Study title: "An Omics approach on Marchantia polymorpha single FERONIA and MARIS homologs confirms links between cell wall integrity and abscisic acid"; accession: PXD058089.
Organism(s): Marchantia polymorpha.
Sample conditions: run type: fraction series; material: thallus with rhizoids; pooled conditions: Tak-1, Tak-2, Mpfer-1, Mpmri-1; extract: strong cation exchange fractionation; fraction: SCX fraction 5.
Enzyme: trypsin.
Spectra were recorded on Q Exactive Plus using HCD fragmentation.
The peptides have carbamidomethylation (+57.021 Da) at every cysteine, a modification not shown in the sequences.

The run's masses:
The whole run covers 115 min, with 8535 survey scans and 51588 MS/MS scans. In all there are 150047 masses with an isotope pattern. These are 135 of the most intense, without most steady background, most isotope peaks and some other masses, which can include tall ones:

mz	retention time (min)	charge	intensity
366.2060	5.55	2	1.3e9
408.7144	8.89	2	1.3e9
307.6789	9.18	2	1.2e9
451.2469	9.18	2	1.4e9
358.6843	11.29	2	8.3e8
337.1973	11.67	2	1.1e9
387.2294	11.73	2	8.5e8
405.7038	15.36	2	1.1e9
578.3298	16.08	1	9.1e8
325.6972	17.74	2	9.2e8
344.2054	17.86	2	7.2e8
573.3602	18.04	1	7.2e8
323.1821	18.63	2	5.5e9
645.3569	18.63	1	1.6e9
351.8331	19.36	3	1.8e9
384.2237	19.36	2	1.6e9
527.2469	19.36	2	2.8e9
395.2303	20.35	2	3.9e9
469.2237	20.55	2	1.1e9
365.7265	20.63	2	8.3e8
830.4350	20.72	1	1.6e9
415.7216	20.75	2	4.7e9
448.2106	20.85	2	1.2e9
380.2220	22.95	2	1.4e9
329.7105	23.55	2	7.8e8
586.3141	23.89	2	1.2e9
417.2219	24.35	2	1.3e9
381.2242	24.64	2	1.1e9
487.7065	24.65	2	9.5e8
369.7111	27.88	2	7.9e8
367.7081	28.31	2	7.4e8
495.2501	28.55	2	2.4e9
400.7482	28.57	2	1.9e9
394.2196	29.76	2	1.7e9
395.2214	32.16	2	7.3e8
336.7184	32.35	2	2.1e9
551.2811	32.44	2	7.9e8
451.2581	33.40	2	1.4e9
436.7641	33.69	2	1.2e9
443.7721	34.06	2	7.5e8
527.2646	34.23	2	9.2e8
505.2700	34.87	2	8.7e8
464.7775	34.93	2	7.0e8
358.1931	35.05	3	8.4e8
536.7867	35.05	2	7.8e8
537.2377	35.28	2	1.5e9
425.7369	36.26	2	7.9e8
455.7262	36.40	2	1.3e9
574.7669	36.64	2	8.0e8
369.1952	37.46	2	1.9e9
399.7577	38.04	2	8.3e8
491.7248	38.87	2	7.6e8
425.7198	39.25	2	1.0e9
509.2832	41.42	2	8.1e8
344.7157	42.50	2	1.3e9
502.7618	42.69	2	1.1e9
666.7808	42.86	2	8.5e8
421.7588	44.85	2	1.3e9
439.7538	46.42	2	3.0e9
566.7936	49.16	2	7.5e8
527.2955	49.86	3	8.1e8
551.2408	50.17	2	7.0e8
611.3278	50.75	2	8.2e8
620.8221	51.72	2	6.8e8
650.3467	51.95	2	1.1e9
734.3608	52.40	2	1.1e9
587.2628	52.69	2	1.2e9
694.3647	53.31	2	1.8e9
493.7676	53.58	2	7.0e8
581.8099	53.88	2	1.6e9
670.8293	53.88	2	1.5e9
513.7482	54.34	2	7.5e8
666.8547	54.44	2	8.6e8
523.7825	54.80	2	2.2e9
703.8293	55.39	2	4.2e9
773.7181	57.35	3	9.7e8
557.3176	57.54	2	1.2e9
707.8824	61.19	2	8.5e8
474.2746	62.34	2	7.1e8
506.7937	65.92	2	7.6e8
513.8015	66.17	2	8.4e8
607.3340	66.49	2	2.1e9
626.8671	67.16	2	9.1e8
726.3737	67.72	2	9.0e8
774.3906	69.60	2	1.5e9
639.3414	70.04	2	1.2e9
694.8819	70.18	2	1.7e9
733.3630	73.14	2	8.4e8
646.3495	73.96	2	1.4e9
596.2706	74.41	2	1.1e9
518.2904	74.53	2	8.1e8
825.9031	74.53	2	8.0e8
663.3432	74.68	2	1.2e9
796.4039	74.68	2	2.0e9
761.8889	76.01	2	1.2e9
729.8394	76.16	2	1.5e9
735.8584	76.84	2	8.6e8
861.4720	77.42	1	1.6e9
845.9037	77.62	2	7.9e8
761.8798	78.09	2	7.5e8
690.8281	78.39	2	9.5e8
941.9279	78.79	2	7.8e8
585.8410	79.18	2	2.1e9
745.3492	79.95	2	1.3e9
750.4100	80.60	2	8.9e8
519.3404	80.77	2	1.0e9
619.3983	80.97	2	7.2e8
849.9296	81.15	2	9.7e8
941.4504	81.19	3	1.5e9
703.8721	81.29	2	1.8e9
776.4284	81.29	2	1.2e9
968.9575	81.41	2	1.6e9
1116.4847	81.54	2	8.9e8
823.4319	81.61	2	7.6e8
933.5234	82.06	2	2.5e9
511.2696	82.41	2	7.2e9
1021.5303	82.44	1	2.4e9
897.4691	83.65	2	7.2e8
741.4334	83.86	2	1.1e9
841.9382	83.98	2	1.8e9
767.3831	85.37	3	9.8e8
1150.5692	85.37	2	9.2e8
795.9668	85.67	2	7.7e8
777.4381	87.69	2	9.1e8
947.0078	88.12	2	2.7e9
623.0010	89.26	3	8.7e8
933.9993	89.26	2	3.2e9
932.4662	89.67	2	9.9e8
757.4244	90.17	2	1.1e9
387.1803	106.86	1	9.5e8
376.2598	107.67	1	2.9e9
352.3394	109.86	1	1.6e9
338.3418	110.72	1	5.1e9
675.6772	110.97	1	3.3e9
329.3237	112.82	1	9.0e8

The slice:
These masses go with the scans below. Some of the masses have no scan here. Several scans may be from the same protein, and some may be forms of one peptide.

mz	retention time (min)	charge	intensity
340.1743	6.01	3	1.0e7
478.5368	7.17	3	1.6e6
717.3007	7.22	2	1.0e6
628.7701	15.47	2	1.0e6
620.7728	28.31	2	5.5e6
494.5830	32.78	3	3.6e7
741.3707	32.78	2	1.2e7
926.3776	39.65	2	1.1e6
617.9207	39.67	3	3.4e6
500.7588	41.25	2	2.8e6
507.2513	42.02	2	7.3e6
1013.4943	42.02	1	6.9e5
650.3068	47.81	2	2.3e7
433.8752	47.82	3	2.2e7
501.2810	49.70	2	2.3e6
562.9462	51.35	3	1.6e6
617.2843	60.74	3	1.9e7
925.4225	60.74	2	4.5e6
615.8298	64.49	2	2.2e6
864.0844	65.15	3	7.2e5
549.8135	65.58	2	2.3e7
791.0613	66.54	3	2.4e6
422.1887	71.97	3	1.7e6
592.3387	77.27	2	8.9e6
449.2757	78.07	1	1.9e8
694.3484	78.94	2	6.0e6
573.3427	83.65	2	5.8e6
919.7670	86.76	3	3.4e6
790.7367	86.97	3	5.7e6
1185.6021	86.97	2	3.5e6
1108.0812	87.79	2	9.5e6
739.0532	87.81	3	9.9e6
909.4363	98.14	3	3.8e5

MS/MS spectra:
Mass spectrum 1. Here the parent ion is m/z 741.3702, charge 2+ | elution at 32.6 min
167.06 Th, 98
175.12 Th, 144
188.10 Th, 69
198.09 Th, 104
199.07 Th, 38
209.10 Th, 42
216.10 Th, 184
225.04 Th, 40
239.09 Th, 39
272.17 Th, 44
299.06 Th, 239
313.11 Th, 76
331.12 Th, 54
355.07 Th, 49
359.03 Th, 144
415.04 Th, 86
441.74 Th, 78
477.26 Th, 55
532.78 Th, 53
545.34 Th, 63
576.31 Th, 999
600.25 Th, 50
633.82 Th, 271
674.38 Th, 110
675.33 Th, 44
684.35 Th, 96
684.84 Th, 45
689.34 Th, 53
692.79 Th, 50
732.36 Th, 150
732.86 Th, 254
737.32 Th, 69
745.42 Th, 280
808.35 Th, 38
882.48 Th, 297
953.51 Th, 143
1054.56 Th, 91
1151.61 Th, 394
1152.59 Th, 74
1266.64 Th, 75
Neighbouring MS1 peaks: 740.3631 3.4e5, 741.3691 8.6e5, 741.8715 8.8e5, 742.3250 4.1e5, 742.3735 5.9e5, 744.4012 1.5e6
Match: NTDPTAHAEVTAVR
Confidence: near certain
Source protein: CMP/dCMP-type deaminase domain-containing protein (MARPO_0083s0045, A0A2R6WJP5)
Peak annotations:
175.12  y1
545.34  y5
674.38  y6
745.42  y7
882.48  y8
441.74  y8^2+
953.51  y9
477.26  y9^2+
1054.56  y10
1151.61  y11
576.31  y11^2+
1266.64  y12
633.82  y12^2+
684.35  y13^2+
216.10  b2
331.12  b3
600.25  b6
737.32  b7
808.35  b8
675.33  y13-H2O^2+
198.09  b2-H2O
199.07  b2-NH3
313.11  b3-H2O
188.10  a2
732.36  precursor-H2O^2+
732.86  precursor-NH3^2+
209.10  internal AH

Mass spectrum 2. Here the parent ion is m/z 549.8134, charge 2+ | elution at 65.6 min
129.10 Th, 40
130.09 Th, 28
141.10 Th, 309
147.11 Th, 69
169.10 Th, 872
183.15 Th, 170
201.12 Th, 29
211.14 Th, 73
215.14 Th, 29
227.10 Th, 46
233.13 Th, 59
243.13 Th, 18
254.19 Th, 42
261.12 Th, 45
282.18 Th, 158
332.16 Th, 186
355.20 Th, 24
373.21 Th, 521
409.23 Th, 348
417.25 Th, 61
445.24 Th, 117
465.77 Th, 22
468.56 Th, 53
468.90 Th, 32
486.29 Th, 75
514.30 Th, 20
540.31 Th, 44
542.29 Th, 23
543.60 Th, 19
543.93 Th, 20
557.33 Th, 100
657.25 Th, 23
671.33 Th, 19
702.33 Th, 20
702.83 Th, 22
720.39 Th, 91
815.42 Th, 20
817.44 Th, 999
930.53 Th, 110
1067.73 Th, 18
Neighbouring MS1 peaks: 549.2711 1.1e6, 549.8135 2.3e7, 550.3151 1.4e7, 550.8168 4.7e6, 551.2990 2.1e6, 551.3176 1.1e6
Match: APIPYALPEK
Confidence: near certain
Source protein: pyruvate decarboxylase (AXG93_488s1160, A0A176W4U7)
Peak annotations:
147.11  y1
373.21  y3
486.29  y4
557.33  y5
720.39  y6
817.44  y7
409.23  y7^2+
930.53  y8
465.77  y8^2+
169.10  b2
282.18  b3
542.29  b5
129.10  y1-H2O
130.09  y1-NH3
355.20  y3-H2O
141.10  a2
254.19  a3
514.30  a5
183.15  internal PI-CO
211.14  internal PI
227.10  internal PE
233.13  internal PY-CO
261.12  internal PY
332.16  internal PYA
445.24  internal IPYA
671.33  internal PYALPE

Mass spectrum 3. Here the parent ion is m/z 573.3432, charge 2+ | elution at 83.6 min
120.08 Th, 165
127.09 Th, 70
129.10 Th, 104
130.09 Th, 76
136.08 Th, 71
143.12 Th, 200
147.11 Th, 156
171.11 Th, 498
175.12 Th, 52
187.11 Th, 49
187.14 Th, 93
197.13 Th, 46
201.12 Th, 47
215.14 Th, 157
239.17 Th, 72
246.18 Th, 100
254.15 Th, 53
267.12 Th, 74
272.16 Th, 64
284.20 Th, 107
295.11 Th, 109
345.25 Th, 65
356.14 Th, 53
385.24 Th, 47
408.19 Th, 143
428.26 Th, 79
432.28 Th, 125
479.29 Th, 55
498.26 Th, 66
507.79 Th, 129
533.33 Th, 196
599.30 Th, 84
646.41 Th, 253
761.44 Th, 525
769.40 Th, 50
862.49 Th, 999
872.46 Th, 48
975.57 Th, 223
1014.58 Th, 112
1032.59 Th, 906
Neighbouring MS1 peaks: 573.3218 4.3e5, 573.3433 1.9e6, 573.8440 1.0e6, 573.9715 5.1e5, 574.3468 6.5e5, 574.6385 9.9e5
Match: IGLTDLTSVVK
Confidence: near certain
Source protein: EngC GTPase domain-containing protein (AXG93_702s1230, A0A176W965)
Peak annotations:
147.11  y1
246.18  y2
345.25  y3
432.28  y4
533.33  y5
646.41  y6
761.44  y7
862.49  y8
975.57  y9
1032.59  y10
171.11  b2
284.20  b3
385.24  b4
129.10  y1-H2O
130.09  y1-NH3
479.29  y9-H2O^2+
1014.58  y10-H2O
507.79  y10-H2O^2+
143.12  a2
187.11  internal SV
187.14  internal LT-CO
197.13  internal LT-H2O
215.14  internal LT
254.15  internal GLT-H2O
272.16  internal GLT

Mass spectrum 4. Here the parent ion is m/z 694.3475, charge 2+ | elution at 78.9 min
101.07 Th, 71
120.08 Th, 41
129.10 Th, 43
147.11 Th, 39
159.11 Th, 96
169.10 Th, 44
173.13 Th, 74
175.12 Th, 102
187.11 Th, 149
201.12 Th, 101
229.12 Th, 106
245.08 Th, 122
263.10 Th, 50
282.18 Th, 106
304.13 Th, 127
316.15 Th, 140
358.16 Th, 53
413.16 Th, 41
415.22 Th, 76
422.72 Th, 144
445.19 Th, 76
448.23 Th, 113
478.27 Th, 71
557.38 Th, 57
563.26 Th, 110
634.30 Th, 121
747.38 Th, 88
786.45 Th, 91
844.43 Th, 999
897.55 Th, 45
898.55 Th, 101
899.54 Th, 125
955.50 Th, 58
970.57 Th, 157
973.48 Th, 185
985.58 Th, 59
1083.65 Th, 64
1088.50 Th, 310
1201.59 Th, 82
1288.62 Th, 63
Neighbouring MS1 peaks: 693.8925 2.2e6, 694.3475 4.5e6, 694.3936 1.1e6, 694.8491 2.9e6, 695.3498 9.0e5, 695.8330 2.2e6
Match: VSLDEPLADICR
Confidence: near certain
Source protein: Exportin-1/Importin-beta-like domain-containing protein (AXG93_812s1210, A0A176W0B0)
Peak annotations:
175.12  y1
448.23  y3
563.26  y4
634.30  y5
747.38  y6
844.43  y7
422.72  y7^2+
973.48  y8
1088.50  y9
1201.59  y10
1288.62  y11
187.11  b2
415.22  b4
169.10  b2-H2O
282.18  b3-H2O
159.11  a2
173.13  internal SL-CO
201.12  internal SL
229.12  internal LD
245.08  internal DE
316.15  internal SLD
358.16  internal LDE
445.19  internal SLDE

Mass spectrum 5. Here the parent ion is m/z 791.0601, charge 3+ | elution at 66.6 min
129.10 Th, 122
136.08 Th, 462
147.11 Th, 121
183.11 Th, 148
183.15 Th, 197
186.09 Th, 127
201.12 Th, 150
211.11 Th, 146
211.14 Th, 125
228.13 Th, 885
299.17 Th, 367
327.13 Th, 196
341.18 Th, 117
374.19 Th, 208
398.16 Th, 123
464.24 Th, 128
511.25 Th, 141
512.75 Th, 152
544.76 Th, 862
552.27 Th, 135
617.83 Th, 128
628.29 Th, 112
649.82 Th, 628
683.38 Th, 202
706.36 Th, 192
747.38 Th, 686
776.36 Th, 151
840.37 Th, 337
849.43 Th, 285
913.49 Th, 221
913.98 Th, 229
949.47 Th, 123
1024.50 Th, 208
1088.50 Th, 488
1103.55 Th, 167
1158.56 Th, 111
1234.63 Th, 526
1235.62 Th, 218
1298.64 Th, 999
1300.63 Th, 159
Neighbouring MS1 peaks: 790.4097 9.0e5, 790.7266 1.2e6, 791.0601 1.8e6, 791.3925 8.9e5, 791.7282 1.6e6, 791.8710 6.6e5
Match: INASSAADQTIPLPEDPKAEM[Oxidation]R at M+1
Confidence: very likely
Source protein: Uncharacterized protein (AXG93_1976s1250, A0A176VDI4)
Peak annotations:
747.38  y6
374.19  y6^2+
1088.50  y9
544.76  y9^2+
1298.64  y11
649.82  y11^2+
706.36  y12^2+
949.47  y17^2+
228.13  b2
299.17  b3
683.38  y6-CH4SO
1024.50  y9-CH4SO
512.75  y9-CH4SO^2+
1234.63  y11-CH4SO
617.83  y11-CH4SO^2+
211.11  b2-NH3
183.15  internal IP-CO
186.09  internal NA
211.14  internal IP
341.18  internal DPK
552.27  internal PLPED

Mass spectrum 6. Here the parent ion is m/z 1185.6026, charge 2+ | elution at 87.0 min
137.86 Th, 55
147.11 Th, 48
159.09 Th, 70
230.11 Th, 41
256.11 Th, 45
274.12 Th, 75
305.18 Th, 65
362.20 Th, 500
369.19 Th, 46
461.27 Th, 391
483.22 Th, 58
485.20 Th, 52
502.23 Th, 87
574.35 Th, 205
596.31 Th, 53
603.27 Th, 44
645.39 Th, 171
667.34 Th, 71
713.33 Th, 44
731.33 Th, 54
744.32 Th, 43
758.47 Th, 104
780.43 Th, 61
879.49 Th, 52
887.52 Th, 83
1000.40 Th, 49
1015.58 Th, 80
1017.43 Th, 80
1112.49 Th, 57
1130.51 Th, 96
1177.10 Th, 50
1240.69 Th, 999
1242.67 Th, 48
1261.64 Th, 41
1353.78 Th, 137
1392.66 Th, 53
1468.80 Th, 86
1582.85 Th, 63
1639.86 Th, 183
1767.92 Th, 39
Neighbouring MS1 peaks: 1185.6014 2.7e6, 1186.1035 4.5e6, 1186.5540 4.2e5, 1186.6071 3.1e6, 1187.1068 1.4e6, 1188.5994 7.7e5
Match: WSLDTQGNDLPQQELAIVGGTK
Confidence: near certain
Source protein: Dirigent protein (AXG93_4831s1510, A0A176W8P4)
Peak annotations:
147.11  y1
305.18  y3
362.20  y4
461.27  y5
574.35  y6
645.39  y7
758.47  y8
887.52  y9
1015.58  y10
1240.69  y12
1353.78  y13
1468.80  y14
1582.85  y15
1639.86  y16
1767.92  y17
274.12  b2
502.23  b4
603.27  b5
731.33  b6
1017.43  b9
1130.51  b10
256.11  b2-H2O
369.19  b3-H2O
713.33  b6-H2O
1000.40  b9-NH3
1112.49  b10-H2O
230.11  internal TQ
483.22  internal PQQE
596.31  internal PQQEL
667.34  internal PQQELA
159.09  imm. W

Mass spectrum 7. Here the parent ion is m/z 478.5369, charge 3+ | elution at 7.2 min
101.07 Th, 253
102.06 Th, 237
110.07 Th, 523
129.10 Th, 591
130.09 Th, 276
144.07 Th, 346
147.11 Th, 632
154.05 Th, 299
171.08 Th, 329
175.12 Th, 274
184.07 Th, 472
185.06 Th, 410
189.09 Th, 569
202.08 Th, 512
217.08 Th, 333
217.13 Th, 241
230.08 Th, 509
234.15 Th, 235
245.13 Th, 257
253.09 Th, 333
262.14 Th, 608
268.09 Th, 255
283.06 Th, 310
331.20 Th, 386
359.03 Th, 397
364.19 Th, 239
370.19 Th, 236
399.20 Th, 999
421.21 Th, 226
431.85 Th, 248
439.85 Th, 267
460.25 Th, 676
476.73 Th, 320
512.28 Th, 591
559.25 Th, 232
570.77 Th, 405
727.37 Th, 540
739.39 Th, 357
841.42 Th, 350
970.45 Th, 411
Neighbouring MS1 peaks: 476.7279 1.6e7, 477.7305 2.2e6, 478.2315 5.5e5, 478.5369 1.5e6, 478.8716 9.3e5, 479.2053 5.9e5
Match: NDSM[Oxidation]ENSQLHDK
Confidence: near certain
Source protein: Exportin-1/Importin-beta-like domain-containing protein (AXG93_812s1210, A0A176W0B0)
Peak annotations:
147.11  y1
262.14  y2
399.20  y3
512.28  y4
727.37  y6
364.19  y6^2+
841.42  y7
421.21  y7^2+
970.45  y8
559.25  y9^2+
230.08  b2
129.10  y1-H2O
130.09  y1-NH3
476.73  y8-H2O^2+
202.08  a2
253.09  internal HD
101.07  imm. Q
102.06  imm. E
110.07  imm. H

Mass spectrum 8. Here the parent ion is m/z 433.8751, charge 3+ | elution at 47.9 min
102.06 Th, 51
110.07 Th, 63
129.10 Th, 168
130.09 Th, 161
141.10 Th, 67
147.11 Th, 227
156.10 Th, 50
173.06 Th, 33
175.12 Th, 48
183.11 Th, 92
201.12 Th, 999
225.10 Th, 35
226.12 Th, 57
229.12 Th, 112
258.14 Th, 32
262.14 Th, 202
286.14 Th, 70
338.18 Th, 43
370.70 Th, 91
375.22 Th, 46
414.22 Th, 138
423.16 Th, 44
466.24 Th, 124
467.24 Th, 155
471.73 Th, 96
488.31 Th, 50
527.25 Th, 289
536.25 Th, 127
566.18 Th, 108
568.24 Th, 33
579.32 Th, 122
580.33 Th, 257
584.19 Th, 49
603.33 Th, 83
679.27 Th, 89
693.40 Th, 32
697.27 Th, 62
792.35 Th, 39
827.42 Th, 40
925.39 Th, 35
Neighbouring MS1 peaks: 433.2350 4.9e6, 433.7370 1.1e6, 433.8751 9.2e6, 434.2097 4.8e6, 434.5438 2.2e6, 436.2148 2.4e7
Match: DLEDSHDLIDK
Confidence: near certain
Source protein: pyruvate decarboxylase (AXG93_488s1160, A0A176W4U7)
Peak annotations:
147.11  y1
262.14  y2
375.22  y3
488.31  y4
603.33  y5
370.70  y6^2+
827.42  y7
414.22  y7^2+
471.73  y8^2+
536.25  y9^2+
229.12  b2
697.27  b6
925.39  b8
129.10  y1-H2O
130.09  y1-NH3
527.25  y9-H2O^2+
679.27  b6-H2O
201.12  a2
225.10  internal SH
102.06  imm. E
110.07  imm. H

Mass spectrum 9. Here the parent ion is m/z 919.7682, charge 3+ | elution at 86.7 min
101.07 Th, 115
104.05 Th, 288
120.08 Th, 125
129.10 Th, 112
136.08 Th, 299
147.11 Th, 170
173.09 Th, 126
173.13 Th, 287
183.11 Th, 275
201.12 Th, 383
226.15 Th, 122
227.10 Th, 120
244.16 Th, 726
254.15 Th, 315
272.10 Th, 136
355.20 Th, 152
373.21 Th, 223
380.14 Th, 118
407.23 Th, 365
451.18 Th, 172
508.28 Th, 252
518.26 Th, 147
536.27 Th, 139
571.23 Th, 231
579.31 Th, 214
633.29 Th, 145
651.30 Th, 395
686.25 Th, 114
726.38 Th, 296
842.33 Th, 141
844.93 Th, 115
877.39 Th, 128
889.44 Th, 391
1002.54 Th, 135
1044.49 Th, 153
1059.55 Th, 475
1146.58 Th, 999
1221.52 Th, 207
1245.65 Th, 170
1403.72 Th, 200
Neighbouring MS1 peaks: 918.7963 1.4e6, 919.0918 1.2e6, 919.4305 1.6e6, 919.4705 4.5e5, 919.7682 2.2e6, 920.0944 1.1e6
Match: VTATYDPESEQMGTVSGLYFATYPK at M+2
Confidence: near certain
Source protein: Dirigent protein (AXG93_4831s1510, A0A176W8P4)
Peak annotations:
147.11  y1
244.16  y2
407.23  y3
508.28  y4
579.31  y5
726.38  y6
889.44  y7
1059.55  y9
1146.58  y10
1245.65  y11
1403.72  y13
201.12  b2
373.21  b4
536.27  b5
651.30  b6
877.39  b8
1221.52  b11
129.10  y1-H2O
226.15  y2-H2O
1044.49  y19-NH3^2+
183.11  b2-H2O
254.15  b3-H2O
355.20  b4-H2O
518.26  b5-H2O
633.29  b6-H2O
173.13  a2
173.09  internal TA
227.10  internal PE
380.14  internal TYD
451.18  internal ATYD
571.23  internal PESEQ
101.07  imm. Q
104.05  imm. M
120.08  imm. F
136.08  imm. Y

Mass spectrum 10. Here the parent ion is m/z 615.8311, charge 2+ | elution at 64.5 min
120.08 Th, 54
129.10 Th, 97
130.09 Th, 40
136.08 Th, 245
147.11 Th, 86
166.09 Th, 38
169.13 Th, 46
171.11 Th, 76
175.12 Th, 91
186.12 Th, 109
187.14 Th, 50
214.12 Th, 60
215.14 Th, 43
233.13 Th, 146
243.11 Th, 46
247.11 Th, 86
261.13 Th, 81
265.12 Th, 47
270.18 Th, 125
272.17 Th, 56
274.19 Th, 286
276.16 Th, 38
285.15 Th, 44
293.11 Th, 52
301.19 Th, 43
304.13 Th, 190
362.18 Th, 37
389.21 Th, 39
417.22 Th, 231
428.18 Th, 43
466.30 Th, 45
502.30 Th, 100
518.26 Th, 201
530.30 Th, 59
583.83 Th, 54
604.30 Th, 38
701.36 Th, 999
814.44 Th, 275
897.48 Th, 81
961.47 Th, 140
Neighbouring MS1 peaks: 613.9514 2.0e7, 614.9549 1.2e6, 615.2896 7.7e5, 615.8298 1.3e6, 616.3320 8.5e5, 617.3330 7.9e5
Match: LGVM[Oxidation]LPSQDVR
Confidence: near certain
Source protein: Glycosyltransferase (Mp_6g15870, A0AAF6BSI2)
Peak annotations:
175.12  y1
274.19  y2
389.21  y3
604.30  y5
701.36  y6
814.44  y7
961.47  y8
171.11  b2
270.18  b3
417.22  b4
530.30  b5
897.48  y8-CH4SO
466.30  b5-CH4SO
502.30  a5
583.83  precursor-CH4SO^2+
233.13  internal M[Oxidation]L-CO
247.11  internal VM[Oxidation]
261.13  internal M[Oxidation]L
304.13  internal GVM[Oxidation]
428.18  internal PSQD

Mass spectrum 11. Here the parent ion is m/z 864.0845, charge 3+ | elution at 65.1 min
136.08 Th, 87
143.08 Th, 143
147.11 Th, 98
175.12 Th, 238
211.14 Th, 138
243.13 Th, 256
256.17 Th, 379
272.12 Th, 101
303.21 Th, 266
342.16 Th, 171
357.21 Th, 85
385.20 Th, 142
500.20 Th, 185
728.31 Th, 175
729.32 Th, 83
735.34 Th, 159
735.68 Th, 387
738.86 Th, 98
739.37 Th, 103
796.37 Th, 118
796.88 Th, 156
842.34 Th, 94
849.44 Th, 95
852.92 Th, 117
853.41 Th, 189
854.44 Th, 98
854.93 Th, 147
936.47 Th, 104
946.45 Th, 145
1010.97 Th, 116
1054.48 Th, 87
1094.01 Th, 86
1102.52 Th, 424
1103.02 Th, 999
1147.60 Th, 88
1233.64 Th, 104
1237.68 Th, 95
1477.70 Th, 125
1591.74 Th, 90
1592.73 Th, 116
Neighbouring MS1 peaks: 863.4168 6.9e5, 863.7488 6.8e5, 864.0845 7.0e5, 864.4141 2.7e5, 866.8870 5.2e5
Match: AALEPSEGEIN[Deamidated]GADSPLSTTTQDKR at M+2
Confidence: very likely
Source protein: EngC GTPase domain-containing protein (AXG93_702s1230, A0A176W965)
Peak annotations:
175.12  y1
303.21  y2
849.44  y7
936.47  y8
1233.64  y11
738.86  y14^2+
1591.74  y15
796.37  y15^2+
852.92  y16^2+
1102.52  y21^2+
143.08  b2
256.17  b3
385.20  b4
1094.01  y21-NH3^2+
357.21  a4
500.20  internal PSEGE
739.37  y14^2+ isotope
796.88  y15^2+ isotope
853.41  y16^2+ isotope
1103.02  y21^2+ isotope
1592.73  y15 isotope

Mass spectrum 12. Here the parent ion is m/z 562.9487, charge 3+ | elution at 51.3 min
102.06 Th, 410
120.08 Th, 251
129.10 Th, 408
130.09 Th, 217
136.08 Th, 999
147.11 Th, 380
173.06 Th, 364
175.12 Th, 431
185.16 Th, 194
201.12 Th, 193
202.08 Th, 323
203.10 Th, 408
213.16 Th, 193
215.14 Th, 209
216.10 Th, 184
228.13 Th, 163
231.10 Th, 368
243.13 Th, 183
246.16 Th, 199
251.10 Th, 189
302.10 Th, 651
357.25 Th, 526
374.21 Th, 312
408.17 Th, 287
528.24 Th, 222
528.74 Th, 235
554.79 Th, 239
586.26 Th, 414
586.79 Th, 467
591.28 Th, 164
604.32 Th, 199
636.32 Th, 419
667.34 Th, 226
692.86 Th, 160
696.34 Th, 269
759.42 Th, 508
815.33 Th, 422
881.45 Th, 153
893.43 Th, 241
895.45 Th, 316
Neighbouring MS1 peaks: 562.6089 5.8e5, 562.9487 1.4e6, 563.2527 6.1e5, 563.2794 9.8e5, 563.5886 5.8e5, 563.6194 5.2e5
Match: DGEIVVQCHNM[Oxidation]VLR at M+1
Confidence: toss-up
Source protein: CMP/dCMP-type deaminase domain-containing protein (MARPO_0083s0045, A0A2R6WJP5), if the peptide is right
Peak annotations:
175.12  y1
586.79  y9^2+
636.32  y10^2+
692.86  y11^2+
173.06  b2
302.10  b3
528.74  y8-NH3^2+
554.79  y9-CH4SO^2+
604.32  y10-CH4SO^2+
102.06  imm. E

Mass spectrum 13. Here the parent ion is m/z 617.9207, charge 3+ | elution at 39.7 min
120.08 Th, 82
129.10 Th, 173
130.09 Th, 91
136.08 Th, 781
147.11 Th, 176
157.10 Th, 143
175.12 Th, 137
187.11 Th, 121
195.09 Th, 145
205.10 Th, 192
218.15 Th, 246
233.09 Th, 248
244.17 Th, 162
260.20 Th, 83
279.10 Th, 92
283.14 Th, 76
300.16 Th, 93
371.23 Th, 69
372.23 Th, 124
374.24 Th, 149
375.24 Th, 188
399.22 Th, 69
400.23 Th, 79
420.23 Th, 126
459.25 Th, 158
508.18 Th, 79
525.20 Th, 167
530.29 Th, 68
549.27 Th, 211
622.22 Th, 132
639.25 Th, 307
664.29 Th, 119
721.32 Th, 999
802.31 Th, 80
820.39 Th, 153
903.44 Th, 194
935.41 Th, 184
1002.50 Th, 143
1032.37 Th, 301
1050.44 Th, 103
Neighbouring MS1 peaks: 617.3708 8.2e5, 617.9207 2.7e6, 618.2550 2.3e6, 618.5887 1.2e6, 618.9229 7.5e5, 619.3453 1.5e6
Match: GHSNENYDDVGDECLK
Confidence: near certain
Source protein: a variant or close relative of Glycosyltransferase (Mp_6g15870, A0AAF6BSI2)
Peak annotations:
147.11  y1
260.20  y2
420.23  y3
549.27  y4
664.29  y5
721.32  y6
820.39  y7
935.41  y8
1050.44  y9
195.09  b2
525.20  b5
639.25  b6
802.31  b7
1032.37  b9
129.10  y1-H2O
130.09  y1-NH3
508.18  b5-NH3
622.22  b6-NH3
157.10  internal VG
279.10  internal YD
136.08  imm. Y

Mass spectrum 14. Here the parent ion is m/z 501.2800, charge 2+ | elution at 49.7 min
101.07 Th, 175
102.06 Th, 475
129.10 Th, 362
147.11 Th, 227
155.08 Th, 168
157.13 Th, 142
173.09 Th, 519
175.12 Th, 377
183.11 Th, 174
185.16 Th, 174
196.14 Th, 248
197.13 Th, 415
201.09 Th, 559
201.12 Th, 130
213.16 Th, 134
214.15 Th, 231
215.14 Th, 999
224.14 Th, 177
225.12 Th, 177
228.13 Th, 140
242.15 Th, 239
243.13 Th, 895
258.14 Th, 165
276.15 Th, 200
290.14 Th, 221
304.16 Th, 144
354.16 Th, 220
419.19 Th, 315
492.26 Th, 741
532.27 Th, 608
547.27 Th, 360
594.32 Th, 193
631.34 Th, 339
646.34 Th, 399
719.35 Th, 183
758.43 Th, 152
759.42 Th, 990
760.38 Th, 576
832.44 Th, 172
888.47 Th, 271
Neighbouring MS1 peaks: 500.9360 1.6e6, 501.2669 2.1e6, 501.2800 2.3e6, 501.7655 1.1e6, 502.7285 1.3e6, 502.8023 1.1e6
Match: LELVEEAAK
Confidence: near certain
Source protein: Uncharacterized protein (AXG93_3083s1150, A0A176VU12)
Peak annotations:
147.11  y1
547.27  y5
646.34  y6
759.42  y7
888.47  y8
243.13  b2
129.10  y1-H2O
201.12  y2-NH3
225.12  b2-H2O
215.14  a2
102.06  imm. E

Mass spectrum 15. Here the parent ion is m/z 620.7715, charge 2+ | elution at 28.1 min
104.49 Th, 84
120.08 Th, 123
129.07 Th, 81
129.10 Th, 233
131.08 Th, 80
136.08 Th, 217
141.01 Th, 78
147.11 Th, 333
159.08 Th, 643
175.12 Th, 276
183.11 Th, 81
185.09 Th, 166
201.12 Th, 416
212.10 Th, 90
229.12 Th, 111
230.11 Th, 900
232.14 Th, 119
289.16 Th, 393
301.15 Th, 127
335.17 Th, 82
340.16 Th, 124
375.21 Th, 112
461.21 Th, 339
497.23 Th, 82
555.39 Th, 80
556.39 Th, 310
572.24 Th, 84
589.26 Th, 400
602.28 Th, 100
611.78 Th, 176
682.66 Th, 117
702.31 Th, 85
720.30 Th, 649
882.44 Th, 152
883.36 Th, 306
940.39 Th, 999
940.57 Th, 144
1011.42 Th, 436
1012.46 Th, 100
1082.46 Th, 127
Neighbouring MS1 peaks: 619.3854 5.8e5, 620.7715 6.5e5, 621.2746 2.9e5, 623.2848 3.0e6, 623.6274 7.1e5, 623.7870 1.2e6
Match: TGAAGYMQGDGGR
Confidence: near certain
Source protein: Exportin-1/Importin-beta-like domain-containing protein (AXG93_812s1210, A0A176W0B0)
Peak annotations:
175.12  y1
232.14  y2
289.16  y3
461.21  y5
589.26  y6
720.30  y7
883.36  y8
940.39  y9
1011.42  y10
1082.46  y11
159.08  b2
230.11  b3
301.15  b4
572.24  y6-NH3
212.10  b3-H2O
340.16  b5-H2O
131.08  a2
129.07  internal GA
136.08  imm. Y

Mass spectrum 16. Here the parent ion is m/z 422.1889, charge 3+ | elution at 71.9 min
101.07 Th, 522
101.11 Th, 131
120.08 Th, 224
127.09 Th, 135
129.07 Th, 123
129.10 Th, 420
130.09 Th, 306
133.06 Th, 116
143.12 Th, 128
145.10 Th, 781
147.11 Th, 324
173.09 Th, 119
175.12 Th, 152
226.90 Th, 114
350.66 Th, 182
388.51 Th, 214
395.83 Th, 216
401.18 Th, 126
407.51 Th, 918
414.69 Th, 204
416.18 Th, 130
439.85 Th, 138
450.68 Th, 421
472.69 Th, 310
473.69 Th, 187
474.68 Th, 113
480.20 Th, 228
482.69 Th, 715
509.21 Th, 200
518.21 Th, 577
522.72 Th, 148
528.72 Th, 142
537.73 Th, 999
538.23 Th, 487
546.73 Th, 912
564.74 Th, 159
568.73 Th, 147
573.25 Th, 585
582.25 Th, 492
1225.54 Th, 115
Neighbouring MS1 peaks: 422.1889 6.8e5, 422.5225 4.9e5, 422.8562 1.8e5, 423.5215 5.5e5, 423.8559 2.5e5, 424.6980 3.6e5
Match: unidentified

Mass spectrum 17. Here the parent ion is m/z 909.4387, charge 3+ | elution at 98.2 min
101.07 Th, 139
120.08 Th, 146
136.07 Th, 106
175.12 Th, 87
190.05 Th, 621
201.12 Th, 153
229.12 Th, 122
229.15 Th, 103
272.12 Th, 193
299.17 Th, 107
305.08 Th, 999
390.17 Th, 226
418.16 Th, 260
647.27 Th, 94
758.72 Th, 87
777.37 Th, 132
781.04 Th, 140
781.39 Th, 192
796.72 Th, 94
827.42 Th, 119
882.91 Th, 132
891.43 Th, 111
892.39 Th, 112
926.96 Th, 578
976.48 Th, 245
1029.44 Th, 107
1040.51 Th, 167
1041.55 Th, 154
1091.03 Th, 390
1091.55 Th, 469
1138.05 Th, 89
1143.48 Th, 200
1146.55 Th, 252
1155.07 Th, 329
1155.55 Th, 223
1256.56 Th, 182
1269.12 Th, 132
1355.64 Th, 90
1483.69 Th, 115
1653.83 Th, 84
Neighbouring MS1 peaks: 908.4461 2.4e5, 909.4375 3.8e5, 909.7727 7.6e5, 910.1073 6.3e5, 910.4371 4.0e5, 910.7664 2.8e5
Match: [Acetyl]-M[Oxidation]DLQTQVAQAVQVLNHDLQSCNR
Confidence: near certain
Source protein: Exportin-1/Importin-beta-like domain-containing protein (AXG93_812s1210, A0A176W0B0)
Peak annotations:
175.12  y1
777.37  y6
892.39  y7
1029.44  y8
1143.48  y9
1256.56  y10
1355.64  y11
1483.69  y12
1653.83  y14
827.42  y14^2+
891.43  y15^2+
926.96  y16^2+
976.48  y17^2+
1040.51  y18^2+
1091.03  y19^2+
1155.07  y20^2+
1269.12  y22^2+
190.05  b1
305.08  b2
418.16  b3
647.27  b5
882.91  y15-NH3^2+
1146.55  y20-NH3^2+
390.17  a3
201.12  internal DL-CO
229.12  internal DL
299.17  internal QVA
101.07  imm. Q

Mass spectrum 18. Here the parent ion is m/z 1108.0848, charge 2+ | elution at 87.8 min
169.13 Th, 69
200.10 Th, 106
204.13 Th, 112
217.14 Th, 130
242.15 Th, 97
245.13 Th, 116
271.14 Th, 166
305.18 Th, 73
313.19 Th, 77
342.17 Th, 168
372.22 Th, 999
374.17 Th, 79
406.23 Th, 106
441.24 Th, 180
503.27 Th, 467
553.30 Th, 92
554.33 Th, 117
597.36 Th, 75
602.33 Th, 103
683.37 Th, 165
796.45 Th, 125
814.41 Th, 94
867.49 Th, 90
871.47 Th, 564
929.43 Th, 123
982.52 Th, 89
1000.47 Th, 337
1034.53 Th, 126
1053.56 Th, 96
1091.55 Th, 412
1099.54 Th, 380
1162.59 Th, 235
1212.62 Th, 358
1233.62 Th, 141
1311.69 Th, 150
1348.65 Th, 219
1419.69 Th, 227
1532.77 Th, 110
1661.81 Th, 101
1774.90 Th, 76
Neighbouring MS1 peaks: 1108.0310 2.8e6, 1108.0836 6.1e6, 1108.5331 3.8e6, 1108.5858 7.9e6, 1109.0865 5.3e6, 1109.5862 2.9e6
Match: AQAAVLELADAAGYPTAVMPAGK
Confidence: very likely
Source protein: pyruvate decarboxylase (AXG93_488s1160, A0A176W4U7)
Peak annotations:
204.13  y2
372.22  y4
503.27  y5
602.33  y6
871.47  y9
1034.53  y10
1091.55  y11
1162.59  y12
1233.62  y13
1348.65  y14
1419.69  y15
1532.77  y16
1661.81  y17
1774.90  y18
200.10  b2
271.14  b3
342.17  b4
441.24  b5
554.33  b6
683.37  b7
796.45  b8
867.49  b9
982.52  b10
1053.56  b11
242.15  internal AAV

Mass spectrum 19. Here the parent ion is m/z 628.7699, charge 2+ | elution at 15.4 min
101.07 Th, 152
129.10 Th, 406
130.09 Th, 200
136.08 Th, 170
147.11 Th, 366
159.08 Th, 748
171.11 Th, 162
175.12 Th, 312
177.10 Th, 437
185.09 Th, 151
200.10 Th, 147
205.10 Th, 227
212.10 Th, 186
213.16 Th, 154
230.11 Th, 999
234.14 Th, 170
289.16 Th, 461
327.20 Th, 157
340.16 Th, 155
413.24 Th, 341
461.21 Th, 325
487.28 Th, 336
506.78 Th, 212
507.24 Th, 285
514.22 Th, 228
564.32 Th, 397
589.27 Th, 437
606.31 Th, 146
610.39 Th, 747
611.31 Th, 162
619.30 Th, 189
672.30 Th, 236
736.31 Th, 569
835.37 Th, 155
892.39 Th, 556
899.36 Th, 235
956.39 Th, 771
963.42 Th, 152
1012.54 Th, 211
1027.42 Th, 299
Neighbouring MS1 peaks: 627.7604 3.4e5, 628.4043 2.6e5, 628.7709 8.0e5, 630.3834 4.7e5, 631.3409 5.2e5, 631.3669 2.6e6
Against scan 15, the neutral mass is about 16.00 Da heavier. The peaks in common include scan 15's b2, b3, y1, y3, y5 and y6. Moved by the same mass: scan 15's y7 to 736.31, y8 to 899.36, y9 to 956.39, y10 to 1027.42.
Match: TGAAGYM[Oxidation]QGDGGR
Confidence: near certain
Source protein: Exportin-1/Importin-beta-like domain-containing protein (AXG93_812s1210, A0A176W0B0)
Peak annotations:
175.12  y1
289.16  y3
461.21  y5
589.27  y6
736.31  y7
899.36  y8
956.39  y9
1027.42  y10
514.22  y10^2+
159.08  b2
230.11  b3
672.30  y7-CH4SO
835.37  y8-CH4SO
892.39  y9-CH4SO
963.42  y10-CH4SO
212.10  b3-H2O
340.16  b5-H2O
200.10  internal GAA
101.07  imm. Q
136.08  imm. Y

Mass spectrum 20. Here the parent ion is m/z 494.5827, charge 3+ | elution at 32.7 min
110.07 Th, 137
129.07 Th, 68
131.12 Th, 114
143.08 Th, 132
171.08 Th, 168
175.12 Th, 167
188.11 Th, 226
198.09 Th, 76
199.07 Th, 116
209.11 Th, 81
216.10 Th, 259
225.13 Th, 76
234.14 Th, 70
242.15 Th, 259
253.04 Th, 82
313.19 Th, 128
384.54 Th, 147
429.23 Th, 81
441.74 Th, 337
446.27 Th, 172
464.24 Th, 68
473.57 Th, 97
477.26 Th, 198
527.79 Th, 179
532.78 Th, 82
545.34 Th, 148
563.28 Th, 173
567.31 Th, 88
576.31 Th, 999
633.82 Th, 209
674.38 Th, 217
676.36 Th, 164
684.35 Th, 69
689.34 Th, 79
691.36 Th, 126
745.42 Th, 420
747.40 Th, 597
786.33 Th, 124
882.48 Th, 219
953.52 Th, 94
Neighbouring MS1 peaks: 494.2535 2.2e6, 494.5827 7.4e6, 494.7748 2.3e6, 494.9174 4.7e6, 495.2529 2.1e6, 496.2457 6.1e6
Same neutral mass as scan 1, in a different charge state and at about the same time. Shared peaks include that scan's y7, y8, y8^2+, y9, y9^2+, y11^2+, y12^2+ and y13^2+.
Match: NTDPTAHAEVTAVR
Confidence: near certain
Source protein: CMP/dCMP-type deaminase domain-containing protein (MARPO_0083s0045, A0A2R6WJP5)
Peak annotations:
446.27  y4
545.34  y5
674.38  y6
745.42  y7
882.48  y8
441.74  y8^2+
953.52  y9
477.26  y9^2+
527.79  y10^2+
576.31  y11^2+
384.54  y11^3+
633.82  y12^2+
684.35  y13^2+
567.31  y11-H2O^2+
Probable co-eluting peptide: LQALSTAER/2 at m/z 494.77, with b2 242.15, b3 313.19, y5 563.28, y6 676.36, y7 747.40

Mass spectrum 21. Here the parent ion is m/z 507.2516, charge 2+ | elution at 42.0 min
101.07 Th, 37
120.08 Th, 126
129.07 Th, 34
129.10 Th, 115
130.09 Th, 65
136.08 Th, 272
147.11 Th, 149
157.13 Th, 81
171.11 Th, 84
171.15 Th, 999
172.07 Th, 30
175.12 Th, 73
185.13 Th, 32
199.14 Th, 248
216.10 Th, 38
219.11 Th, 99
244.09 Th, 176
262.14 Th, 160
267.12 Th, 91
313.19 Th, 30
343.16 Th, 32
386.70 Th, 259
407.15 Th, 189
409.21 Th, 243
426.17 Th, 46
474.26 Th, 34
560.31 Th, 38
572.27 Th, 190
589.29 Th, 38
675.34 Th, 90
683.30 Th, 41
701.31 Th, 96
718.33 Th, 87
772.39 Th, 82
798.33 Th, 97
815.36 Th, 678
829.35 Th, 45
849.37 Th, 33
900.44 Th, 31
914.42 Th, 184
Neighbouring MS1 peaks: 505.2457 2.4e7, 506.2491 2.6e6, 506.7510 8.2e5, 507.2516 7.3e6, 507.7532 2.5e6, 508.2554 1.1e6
Match: VVNEYFDK
Confidence: near certain
Source protein: Glycosyltransferase (Mp_6g15870, A0AAF6BSI2)
Peak annotations:
147.11  y1
262.14  y2
409.21  y3
572.27  y4
701.31  y5
815.36  y6
914.42  y7
199.14  b2
313.19  b3
129.10  y1-H2O
130.09  y1-NH3
683.30  y5-H2O
798.33  y6-NH3
849.37  b7-H2O
171.15  a2
216.10  internal NE-CO
244.09  internal NE
343.16  internal VNE
407.15  internal NEY
426.17  internal YFD
120.08  imm. F
136.08  imm. Y

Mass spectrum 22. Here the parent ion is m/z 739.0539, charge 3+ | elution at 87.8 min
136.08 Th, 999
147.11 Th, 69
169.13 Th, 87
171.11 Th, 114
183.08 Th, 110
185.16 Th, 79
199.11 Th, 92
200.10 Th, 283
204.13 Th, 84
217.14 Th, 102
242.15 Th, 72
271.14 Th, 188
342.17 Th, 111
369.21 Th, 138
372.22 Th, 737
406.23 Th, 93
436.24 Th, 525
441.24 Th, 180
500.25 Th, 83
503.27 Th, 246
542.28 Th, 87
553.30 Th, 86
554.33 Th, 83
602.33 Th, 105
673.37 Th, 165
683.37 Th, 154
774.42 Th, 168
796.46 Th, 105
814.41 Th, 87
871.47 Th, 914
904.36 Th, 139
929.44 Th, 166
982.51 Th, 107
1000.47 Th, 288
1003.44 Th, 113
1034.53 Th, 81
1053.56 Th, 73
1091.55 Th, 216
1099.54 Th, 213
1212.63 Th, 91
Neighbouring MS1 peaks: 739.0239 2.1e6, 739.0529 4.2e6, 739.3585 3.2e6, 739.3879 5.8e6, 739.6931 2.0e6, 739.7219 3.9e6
Same neutral mass as scan 18, at another charge and at about the same time. Recurring here: that scan's b11, y2, y4, y5, y6, y9, y10 and y11.
Match: AQAAVLELADAAGYPTAVMPAGK
Confidence: near certain
Source protein: pyruvate decarboxylase (AXG93_488s1160, A0A176W4U7)
Peak annotations:
147.11  y1
204.13  y2
372.22  y4
503.27  y5
602.33  y6
673.37  y7
774.42  y8
871.47  y9
436.24  y9^2+
1034.53  y10
1091.55  y11
200.10  b2
271.14  b3
342.17  b4
441.24  b5
554.33  b6
683.37  b7
796.46  b8
982.51  b10
1053.56  b11
183.08  b2-NH3
171.11  internal AV
199.11  internal PT
242.15  internal AAV
369.21  internal PTAV
500.25  internal PTAVM
136.08  imm. Y

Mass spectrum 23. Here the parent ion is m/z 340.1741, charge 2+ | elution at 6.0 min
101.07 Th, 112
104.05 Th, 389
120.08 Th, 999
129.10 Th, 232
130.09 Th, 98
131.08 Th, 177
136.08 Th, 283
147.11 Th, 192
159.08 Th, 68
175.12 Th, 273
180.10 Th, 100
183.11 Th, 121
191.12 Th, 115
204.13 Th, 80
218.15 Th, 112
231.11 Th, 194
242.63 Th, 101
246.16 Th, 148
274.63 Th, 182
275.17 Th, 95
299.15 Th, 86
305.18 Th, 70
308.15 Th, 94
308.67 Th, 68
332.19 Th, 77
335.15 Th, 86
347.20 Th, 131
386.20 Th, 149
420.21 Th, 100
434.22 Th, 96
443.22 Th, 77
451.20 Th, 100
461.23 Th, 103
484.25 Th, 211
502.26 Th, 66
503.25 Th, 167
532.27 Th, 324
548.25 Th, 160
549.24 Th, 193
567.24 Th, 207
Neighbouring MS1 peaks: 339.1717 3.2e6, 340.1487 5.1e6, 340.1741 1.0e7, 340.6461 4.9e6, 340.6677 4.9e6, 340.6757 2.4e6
Match: FAADGAK
Confidence: very likely
Source protein: Glycosyltransferase (Mp_6g15870, A0AAF6BSI2)
Peak annotations:
147.11  y1
218.15  y2
275.17  y3
461.23  y5
532.27  y6
129.10  y1-H2O
130.09  y1-NH3
443.22  y5-H2O
191.12  a2
120.08  imm. F

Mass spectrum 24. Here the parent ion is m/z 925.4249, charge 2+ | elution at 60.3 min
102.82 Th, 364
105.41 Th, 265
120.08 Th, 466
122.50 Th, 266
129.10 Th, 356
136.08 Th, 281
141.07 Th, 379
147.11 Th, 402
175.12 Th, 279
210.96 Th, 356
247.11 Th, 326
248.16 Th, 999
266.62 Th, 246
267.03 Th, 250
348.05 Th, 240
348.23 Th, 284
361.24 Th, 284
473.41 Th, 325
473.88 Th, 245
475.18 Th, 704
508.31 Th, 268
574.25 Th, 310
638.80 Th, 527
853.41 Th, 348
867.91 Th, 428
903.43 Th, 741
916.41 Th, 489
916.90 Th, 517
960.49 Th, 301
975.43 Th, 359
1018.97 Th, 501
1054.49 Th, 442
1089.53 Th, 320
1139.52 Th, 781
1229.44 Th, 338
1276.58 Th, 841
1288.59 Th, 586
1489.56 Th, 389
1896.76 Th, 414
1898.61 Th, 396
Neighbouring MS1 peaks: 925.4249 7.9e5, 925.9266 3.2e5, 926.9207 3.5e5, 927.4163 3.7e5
Match: DSSNAVHDQDCIFLTK
Confidence: near certain
Source protein: CMP/dCMP-type deaminase domain-containing protein (MARPO_0083s0045, A0A2R6WJP5)
Peak annotations:
147.11  y1
248.16  y2
361.24  y3
508.31  y4
1139.52  y9
1276.58  y10
638.80  y10^2+
867.91  y15^2+
475.18  b5
574.25  b6
1229.44  b11
129.10  y1-H2O
916.41  precursor-H2O^2+
916.90  precursor-NH3^2+
120.08  imm. F

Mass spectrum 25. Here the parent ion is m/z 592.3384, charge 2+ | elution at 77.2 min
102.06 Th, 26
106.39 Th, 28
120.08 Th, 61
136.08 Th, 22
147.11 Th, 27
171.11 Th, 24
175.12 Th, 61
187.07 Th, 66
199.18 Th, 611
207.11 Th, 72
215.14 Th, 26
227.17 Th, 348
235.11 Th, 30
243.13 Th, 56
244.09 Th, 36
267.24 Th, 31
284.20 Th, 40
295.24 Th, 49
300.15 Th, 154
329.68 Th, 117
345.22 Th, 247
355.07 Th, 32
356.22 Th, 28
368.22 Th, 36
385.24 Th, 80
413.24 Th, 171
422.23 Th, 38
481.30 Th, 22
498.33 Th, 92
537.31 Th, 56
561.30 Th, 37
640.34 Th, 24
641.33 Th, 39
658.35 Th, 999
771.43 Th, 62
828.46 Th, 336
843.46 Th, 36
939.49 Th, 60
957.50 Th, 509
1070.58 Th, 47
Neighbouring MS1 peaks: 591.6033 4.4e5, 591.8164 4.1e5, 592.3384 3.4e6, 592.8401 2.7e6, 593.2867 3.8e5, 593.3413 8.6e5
Match: LLEGLPTDGLR
Confidence: near certain
Source protein: a variant or close relative of Glycosyltransferase (Mp_6g15870, A0AAF6BSI2)
Peak annotations:
175.12  y1
345.22  y3
561.30  y5
658.35  y6
329.68  y6^2+
771.43  y7
828.46  y8
957.50  y9
1070.58  y10
227.17  b2
356.22  b3
413.24  b4
640.34  y6-H2O
641.33  y6-NH3
939.49  y9-H2O
199.18  a2
385.24  a4
171.11  internal GL
187.07  internal EG
215.14  internal LE-CO
243.13  internal LE
300.15  internal LEG
102.06  imm. E

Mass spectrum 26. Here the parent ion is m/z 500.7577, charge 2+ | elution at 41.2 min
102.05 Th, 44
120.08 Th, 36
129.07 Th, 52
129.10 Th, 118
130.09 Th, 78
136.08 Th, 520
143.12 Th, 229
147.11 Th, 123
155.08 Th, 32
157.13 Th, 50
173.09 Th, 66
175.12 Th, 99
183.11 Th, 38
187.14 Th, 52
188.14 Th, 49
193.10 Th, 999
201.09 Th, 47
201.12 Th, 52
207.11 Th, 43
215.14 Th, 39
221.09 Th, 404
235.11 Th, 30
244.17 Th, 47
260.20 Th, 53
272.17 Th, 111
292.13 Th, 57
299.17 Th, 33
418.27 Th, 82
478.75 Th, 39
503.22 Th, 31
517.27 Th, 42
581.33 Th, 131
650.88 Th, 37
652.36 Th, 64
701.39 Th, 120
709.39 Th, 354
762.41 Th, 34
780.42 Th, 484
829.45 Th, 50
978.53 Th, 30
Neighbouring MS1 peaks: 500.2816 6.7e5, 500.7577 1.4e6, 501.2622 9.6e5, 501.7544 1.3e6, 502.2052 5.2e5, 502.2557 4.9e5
Match: GYAGAYGTLK
Confidence: near certain
Source protein: Dirigent protein (AXG93_4831s1510, A0A176W8P4)
Peak annotations:
147.11  y1
260.20  y2
418.27  y4
581.33  y5
652.36  y6
709.39  y7
780.42  y8
221.09  b2
292.13  b3
129.10  y1-H2O
130.09  y1-NH3
762.41  y8-H2O
193.10  a2
129.07  internal AG
187.14  internal TL-CO
207.11  internal YA-CO
215.14  internal TL
235.11  internal YA
136.08  imm. Y

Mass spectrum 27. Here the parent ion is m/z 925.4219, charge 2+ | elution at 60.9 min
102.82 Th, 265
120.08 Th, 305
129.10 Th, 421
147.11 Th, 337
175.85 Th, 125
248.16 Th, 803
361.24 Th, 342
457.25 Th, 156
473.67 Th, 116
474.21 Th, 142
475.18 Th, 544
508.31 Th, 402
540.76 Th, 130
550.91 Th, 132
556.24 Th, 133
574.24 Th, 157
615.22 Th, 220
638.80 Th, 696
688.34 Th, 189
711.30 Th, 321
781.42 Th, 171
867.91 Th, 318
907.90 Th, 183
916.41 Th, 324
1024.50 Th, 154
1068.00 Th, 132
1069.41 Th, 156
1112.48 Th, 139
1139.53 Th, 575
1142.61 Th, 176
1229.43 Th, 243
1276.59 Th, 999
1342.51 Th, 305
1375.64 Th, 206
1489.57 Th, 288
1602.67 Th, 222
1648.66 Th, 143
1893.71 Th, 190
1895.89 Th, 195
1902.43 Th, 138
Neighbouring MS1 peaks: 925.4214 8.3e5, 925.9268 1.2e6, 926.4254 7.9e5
The same precursor as scan 24. The peaks in common include scan 24's y1, y2, y3, y4, y9, y10, y10^2+ and y15^2+.
Match: DSSNAVHDQDCIFLTK
Confidence: near certain
Source protein: CMP/dCMP-type deaminase domain-containing protein (MARPO_0083s0045, A0A2R6WJP5)
Peak annotations:
147.11  y1
248.16  y2
361.24  y3
508.31  y4
781.42  y6
1024.50  y8
1139.53  y9
1276.59  y10
638.80  y10^2+
1375.64  y11
688.34  y11^2+
867.91  y15^2+
475.18  b5
574.24  b6
711.30  b7
1069.41  b10
1229.43  b11
615.22  b11^2+
1342.51  b12
1489.57  b13
1602.67  b14
129.10  y1-H2O
556.24  b6-H2O
916.41  precursor-H2O^2+
120.08  imm. F

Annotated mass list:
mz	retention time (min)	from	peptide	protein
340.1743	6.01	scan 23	FAADGAK	Glycosyltransferase (A0AAF6BSI2)
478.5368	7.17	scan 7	NDSM[Oxidation]ENSQLHDK	Exportin-1/Importin-beta-like domain-containing protein (A0A176W0B0)
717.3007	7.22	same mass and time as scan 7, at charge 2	NDSM[Oxidation]ENSQLHDK	Exportin-1/Importin-beta-like domain-containing protein (A0A176W0B0)
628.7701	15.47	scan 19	TGAAGYM[Oxidation]QGDGGR	Exportin-1/Importin-beta-like domain-containing protein (A0A176W0B0)
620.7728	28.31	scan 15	TGAAGYMQGDGGR	Exportin-1/Importin-beta-like domain-containing protein (A0A176W0B0)
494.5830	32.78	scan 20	NTDPTAHAEVTAVR	CMP/dCMP-type deaminase domain-containing protein (A0A2R6WJP5)
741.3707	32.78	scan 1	NTDPTAHAEVTAVR	CMP/dCMP-type deaminase domain-containing protein (A0A2R6WJP5)
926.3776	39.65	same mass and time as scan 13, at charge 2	GHSNENYDDVGDECLK	a variant or close relative of Glycosyltransferase (A0AAF6BSI2)
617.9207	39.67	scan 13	GHSNENYDDVGDECLK	a variant or close relative of Glycosyltransferase (A0AAF6BSI2)
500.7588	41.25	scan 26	GYAGAYGTLK	Dirigent protein (A0A176W8P4)
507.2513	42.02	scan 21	VVNEYFDK	Glycosyltransferase (A0AAF6BSI2)
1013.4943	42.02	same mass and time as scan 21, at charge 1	VVNEYFDK	Glycosyltransferase (A0AAF6BSI2)
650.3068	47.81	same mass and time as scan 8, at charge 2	DLEDSHDLIDK	pyruvate decarboxylase (A0A176W4U7)
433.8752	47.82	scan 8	DLEDSHDLIDK	pyruvate decarboxylase (A0A176W4U7)
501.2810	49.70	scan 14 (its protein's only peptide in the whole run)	LELVEEAAK	Uncharacterized protein (A0A176VU12) (rests on one peptide)
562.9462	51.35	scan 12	DGEIVVQCHNM[Oxidation]VLR at M+1 (uncertain)	CMP/dCMP-type deaminase domain-containing protein (A0A2R6WJP5), if the peptide is right
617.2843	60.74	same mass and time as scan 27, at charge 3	DSSNAVHDQDCIFLTK	CMP/dCMP-type deaminase domain-containing protein (A0A2R6WJP5)
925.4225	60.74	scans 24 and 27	DSSNAVHDQDCIFLTK	CMP/dCMP-type deaminase domain-containing protein (A0A2R6WJP5)
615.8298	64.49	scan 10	LGVM[Oxidation]LPSQDVR	Glycosyltransferase (A0AAF6BSI2)
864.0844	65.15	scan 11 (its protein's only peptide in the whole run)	AALEPSEGEIN[Deamidated]GADSPLSTTTQDKR at M+2	EngC GTPase domain-containing protein (A0A176W965) (rests on one peptide)
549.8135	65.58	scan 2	APIPYALPEK	pyruvate decarboxylase (A0A176W4U7)
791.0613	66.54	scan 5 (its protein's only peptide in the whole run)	INASSAADQTIPLPEDPKAEM[Oxidation]R at M+1	Uncharacterized protein (A0A176VDI4) (rests on one peptide)
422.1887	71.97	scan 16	unassigned	-
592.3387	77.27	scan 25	LLEGLPTDGLR	a variant or close relative of Glycosyltransferase (A0AAF6BSI2)
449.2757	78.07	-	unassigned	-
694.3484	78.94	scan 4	VSLDEPLADICR	Exportin-1/Importin-beta-like domain-containing protein (A0A176W0B0)
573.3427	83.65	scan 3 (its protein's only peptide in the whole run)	IGLTDLTSVVK	EngC GTPase domain-containing protein (A0A176W965) (rests on one peptide)
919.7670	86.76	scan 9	VTATYDPESEQMGTVSGLYFATYPK at M+2	Dirigent protein (A0A176W8P4)
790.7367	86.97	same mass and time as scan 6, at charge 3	WSLDTQGNDLPQQELAIVGGTK	Dirigent protein (A0A176W8P4)
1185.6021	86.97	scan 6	WSLDTQGNDLPQQELAIVGGTK	Dirigent protein (A0A176W8P4)
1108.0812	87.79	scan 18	AQAAVLELADAAGYPTAVMPAGK	pyruvate decarboxylase (A0A176W4U7)
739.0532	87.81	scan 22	AQAAVLELADAAGYPTAVMPAGK	pyruvate decarboxylase (A0A176W4U7)
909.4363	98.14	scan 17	[Acetyl]-M[Oxidation]DLQTQVAQAVQVLNHDLQSCNR	Exportin-1/Importin-beta-like domain-containing protein (A0A176W0B0)

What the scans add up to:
- Scans 1, 20, 24 and 27: 2 peptides of CMP/dCMP-type deaminase domain-containing protein (MARPO_0083s0045, A0A2R6WJP5). These scans cover residues 17-32 and 70-83 of its 181 residues. Scan 12 may belong here too.
- Scans 2, 8, 18 and 22: 3 peptides of pyruvate decarboxylase (AXG93_488s1160, A0A176W4U7). These scans cover residues 193-203, 234-243 and 280-302 of its 620 residues.
- Scans 3 and 11: 2 peptides of EngC GTPase domain-containing protein (AXG93_702s1230, A0A176W965). These scans cover residues 182-206 and 333-343 of its 587 residues.
- Scans 4, 7, 15, 17 and 19: 4 peptides of Exportin-1/Importin-beta-like domain-containing protein (AXG93_812s1210, A0A176W0B0). These scans cover residues 1-23, 196-207, 417-428 and 984-996 of its 1019 residues.
- Scans 6, 9 and 26: 3 peptides of Dirigent protein (AXG93_4831s1510, A0A176W8P4). These scans cover residues 73-97 and 118-149 of its 177 residues.
- Scans 10, 13, 21, 23 and 25: 5 peptides of Glycosyltransferase (Mp_6g15870, A0AAF6BSI2) or of its close relatives.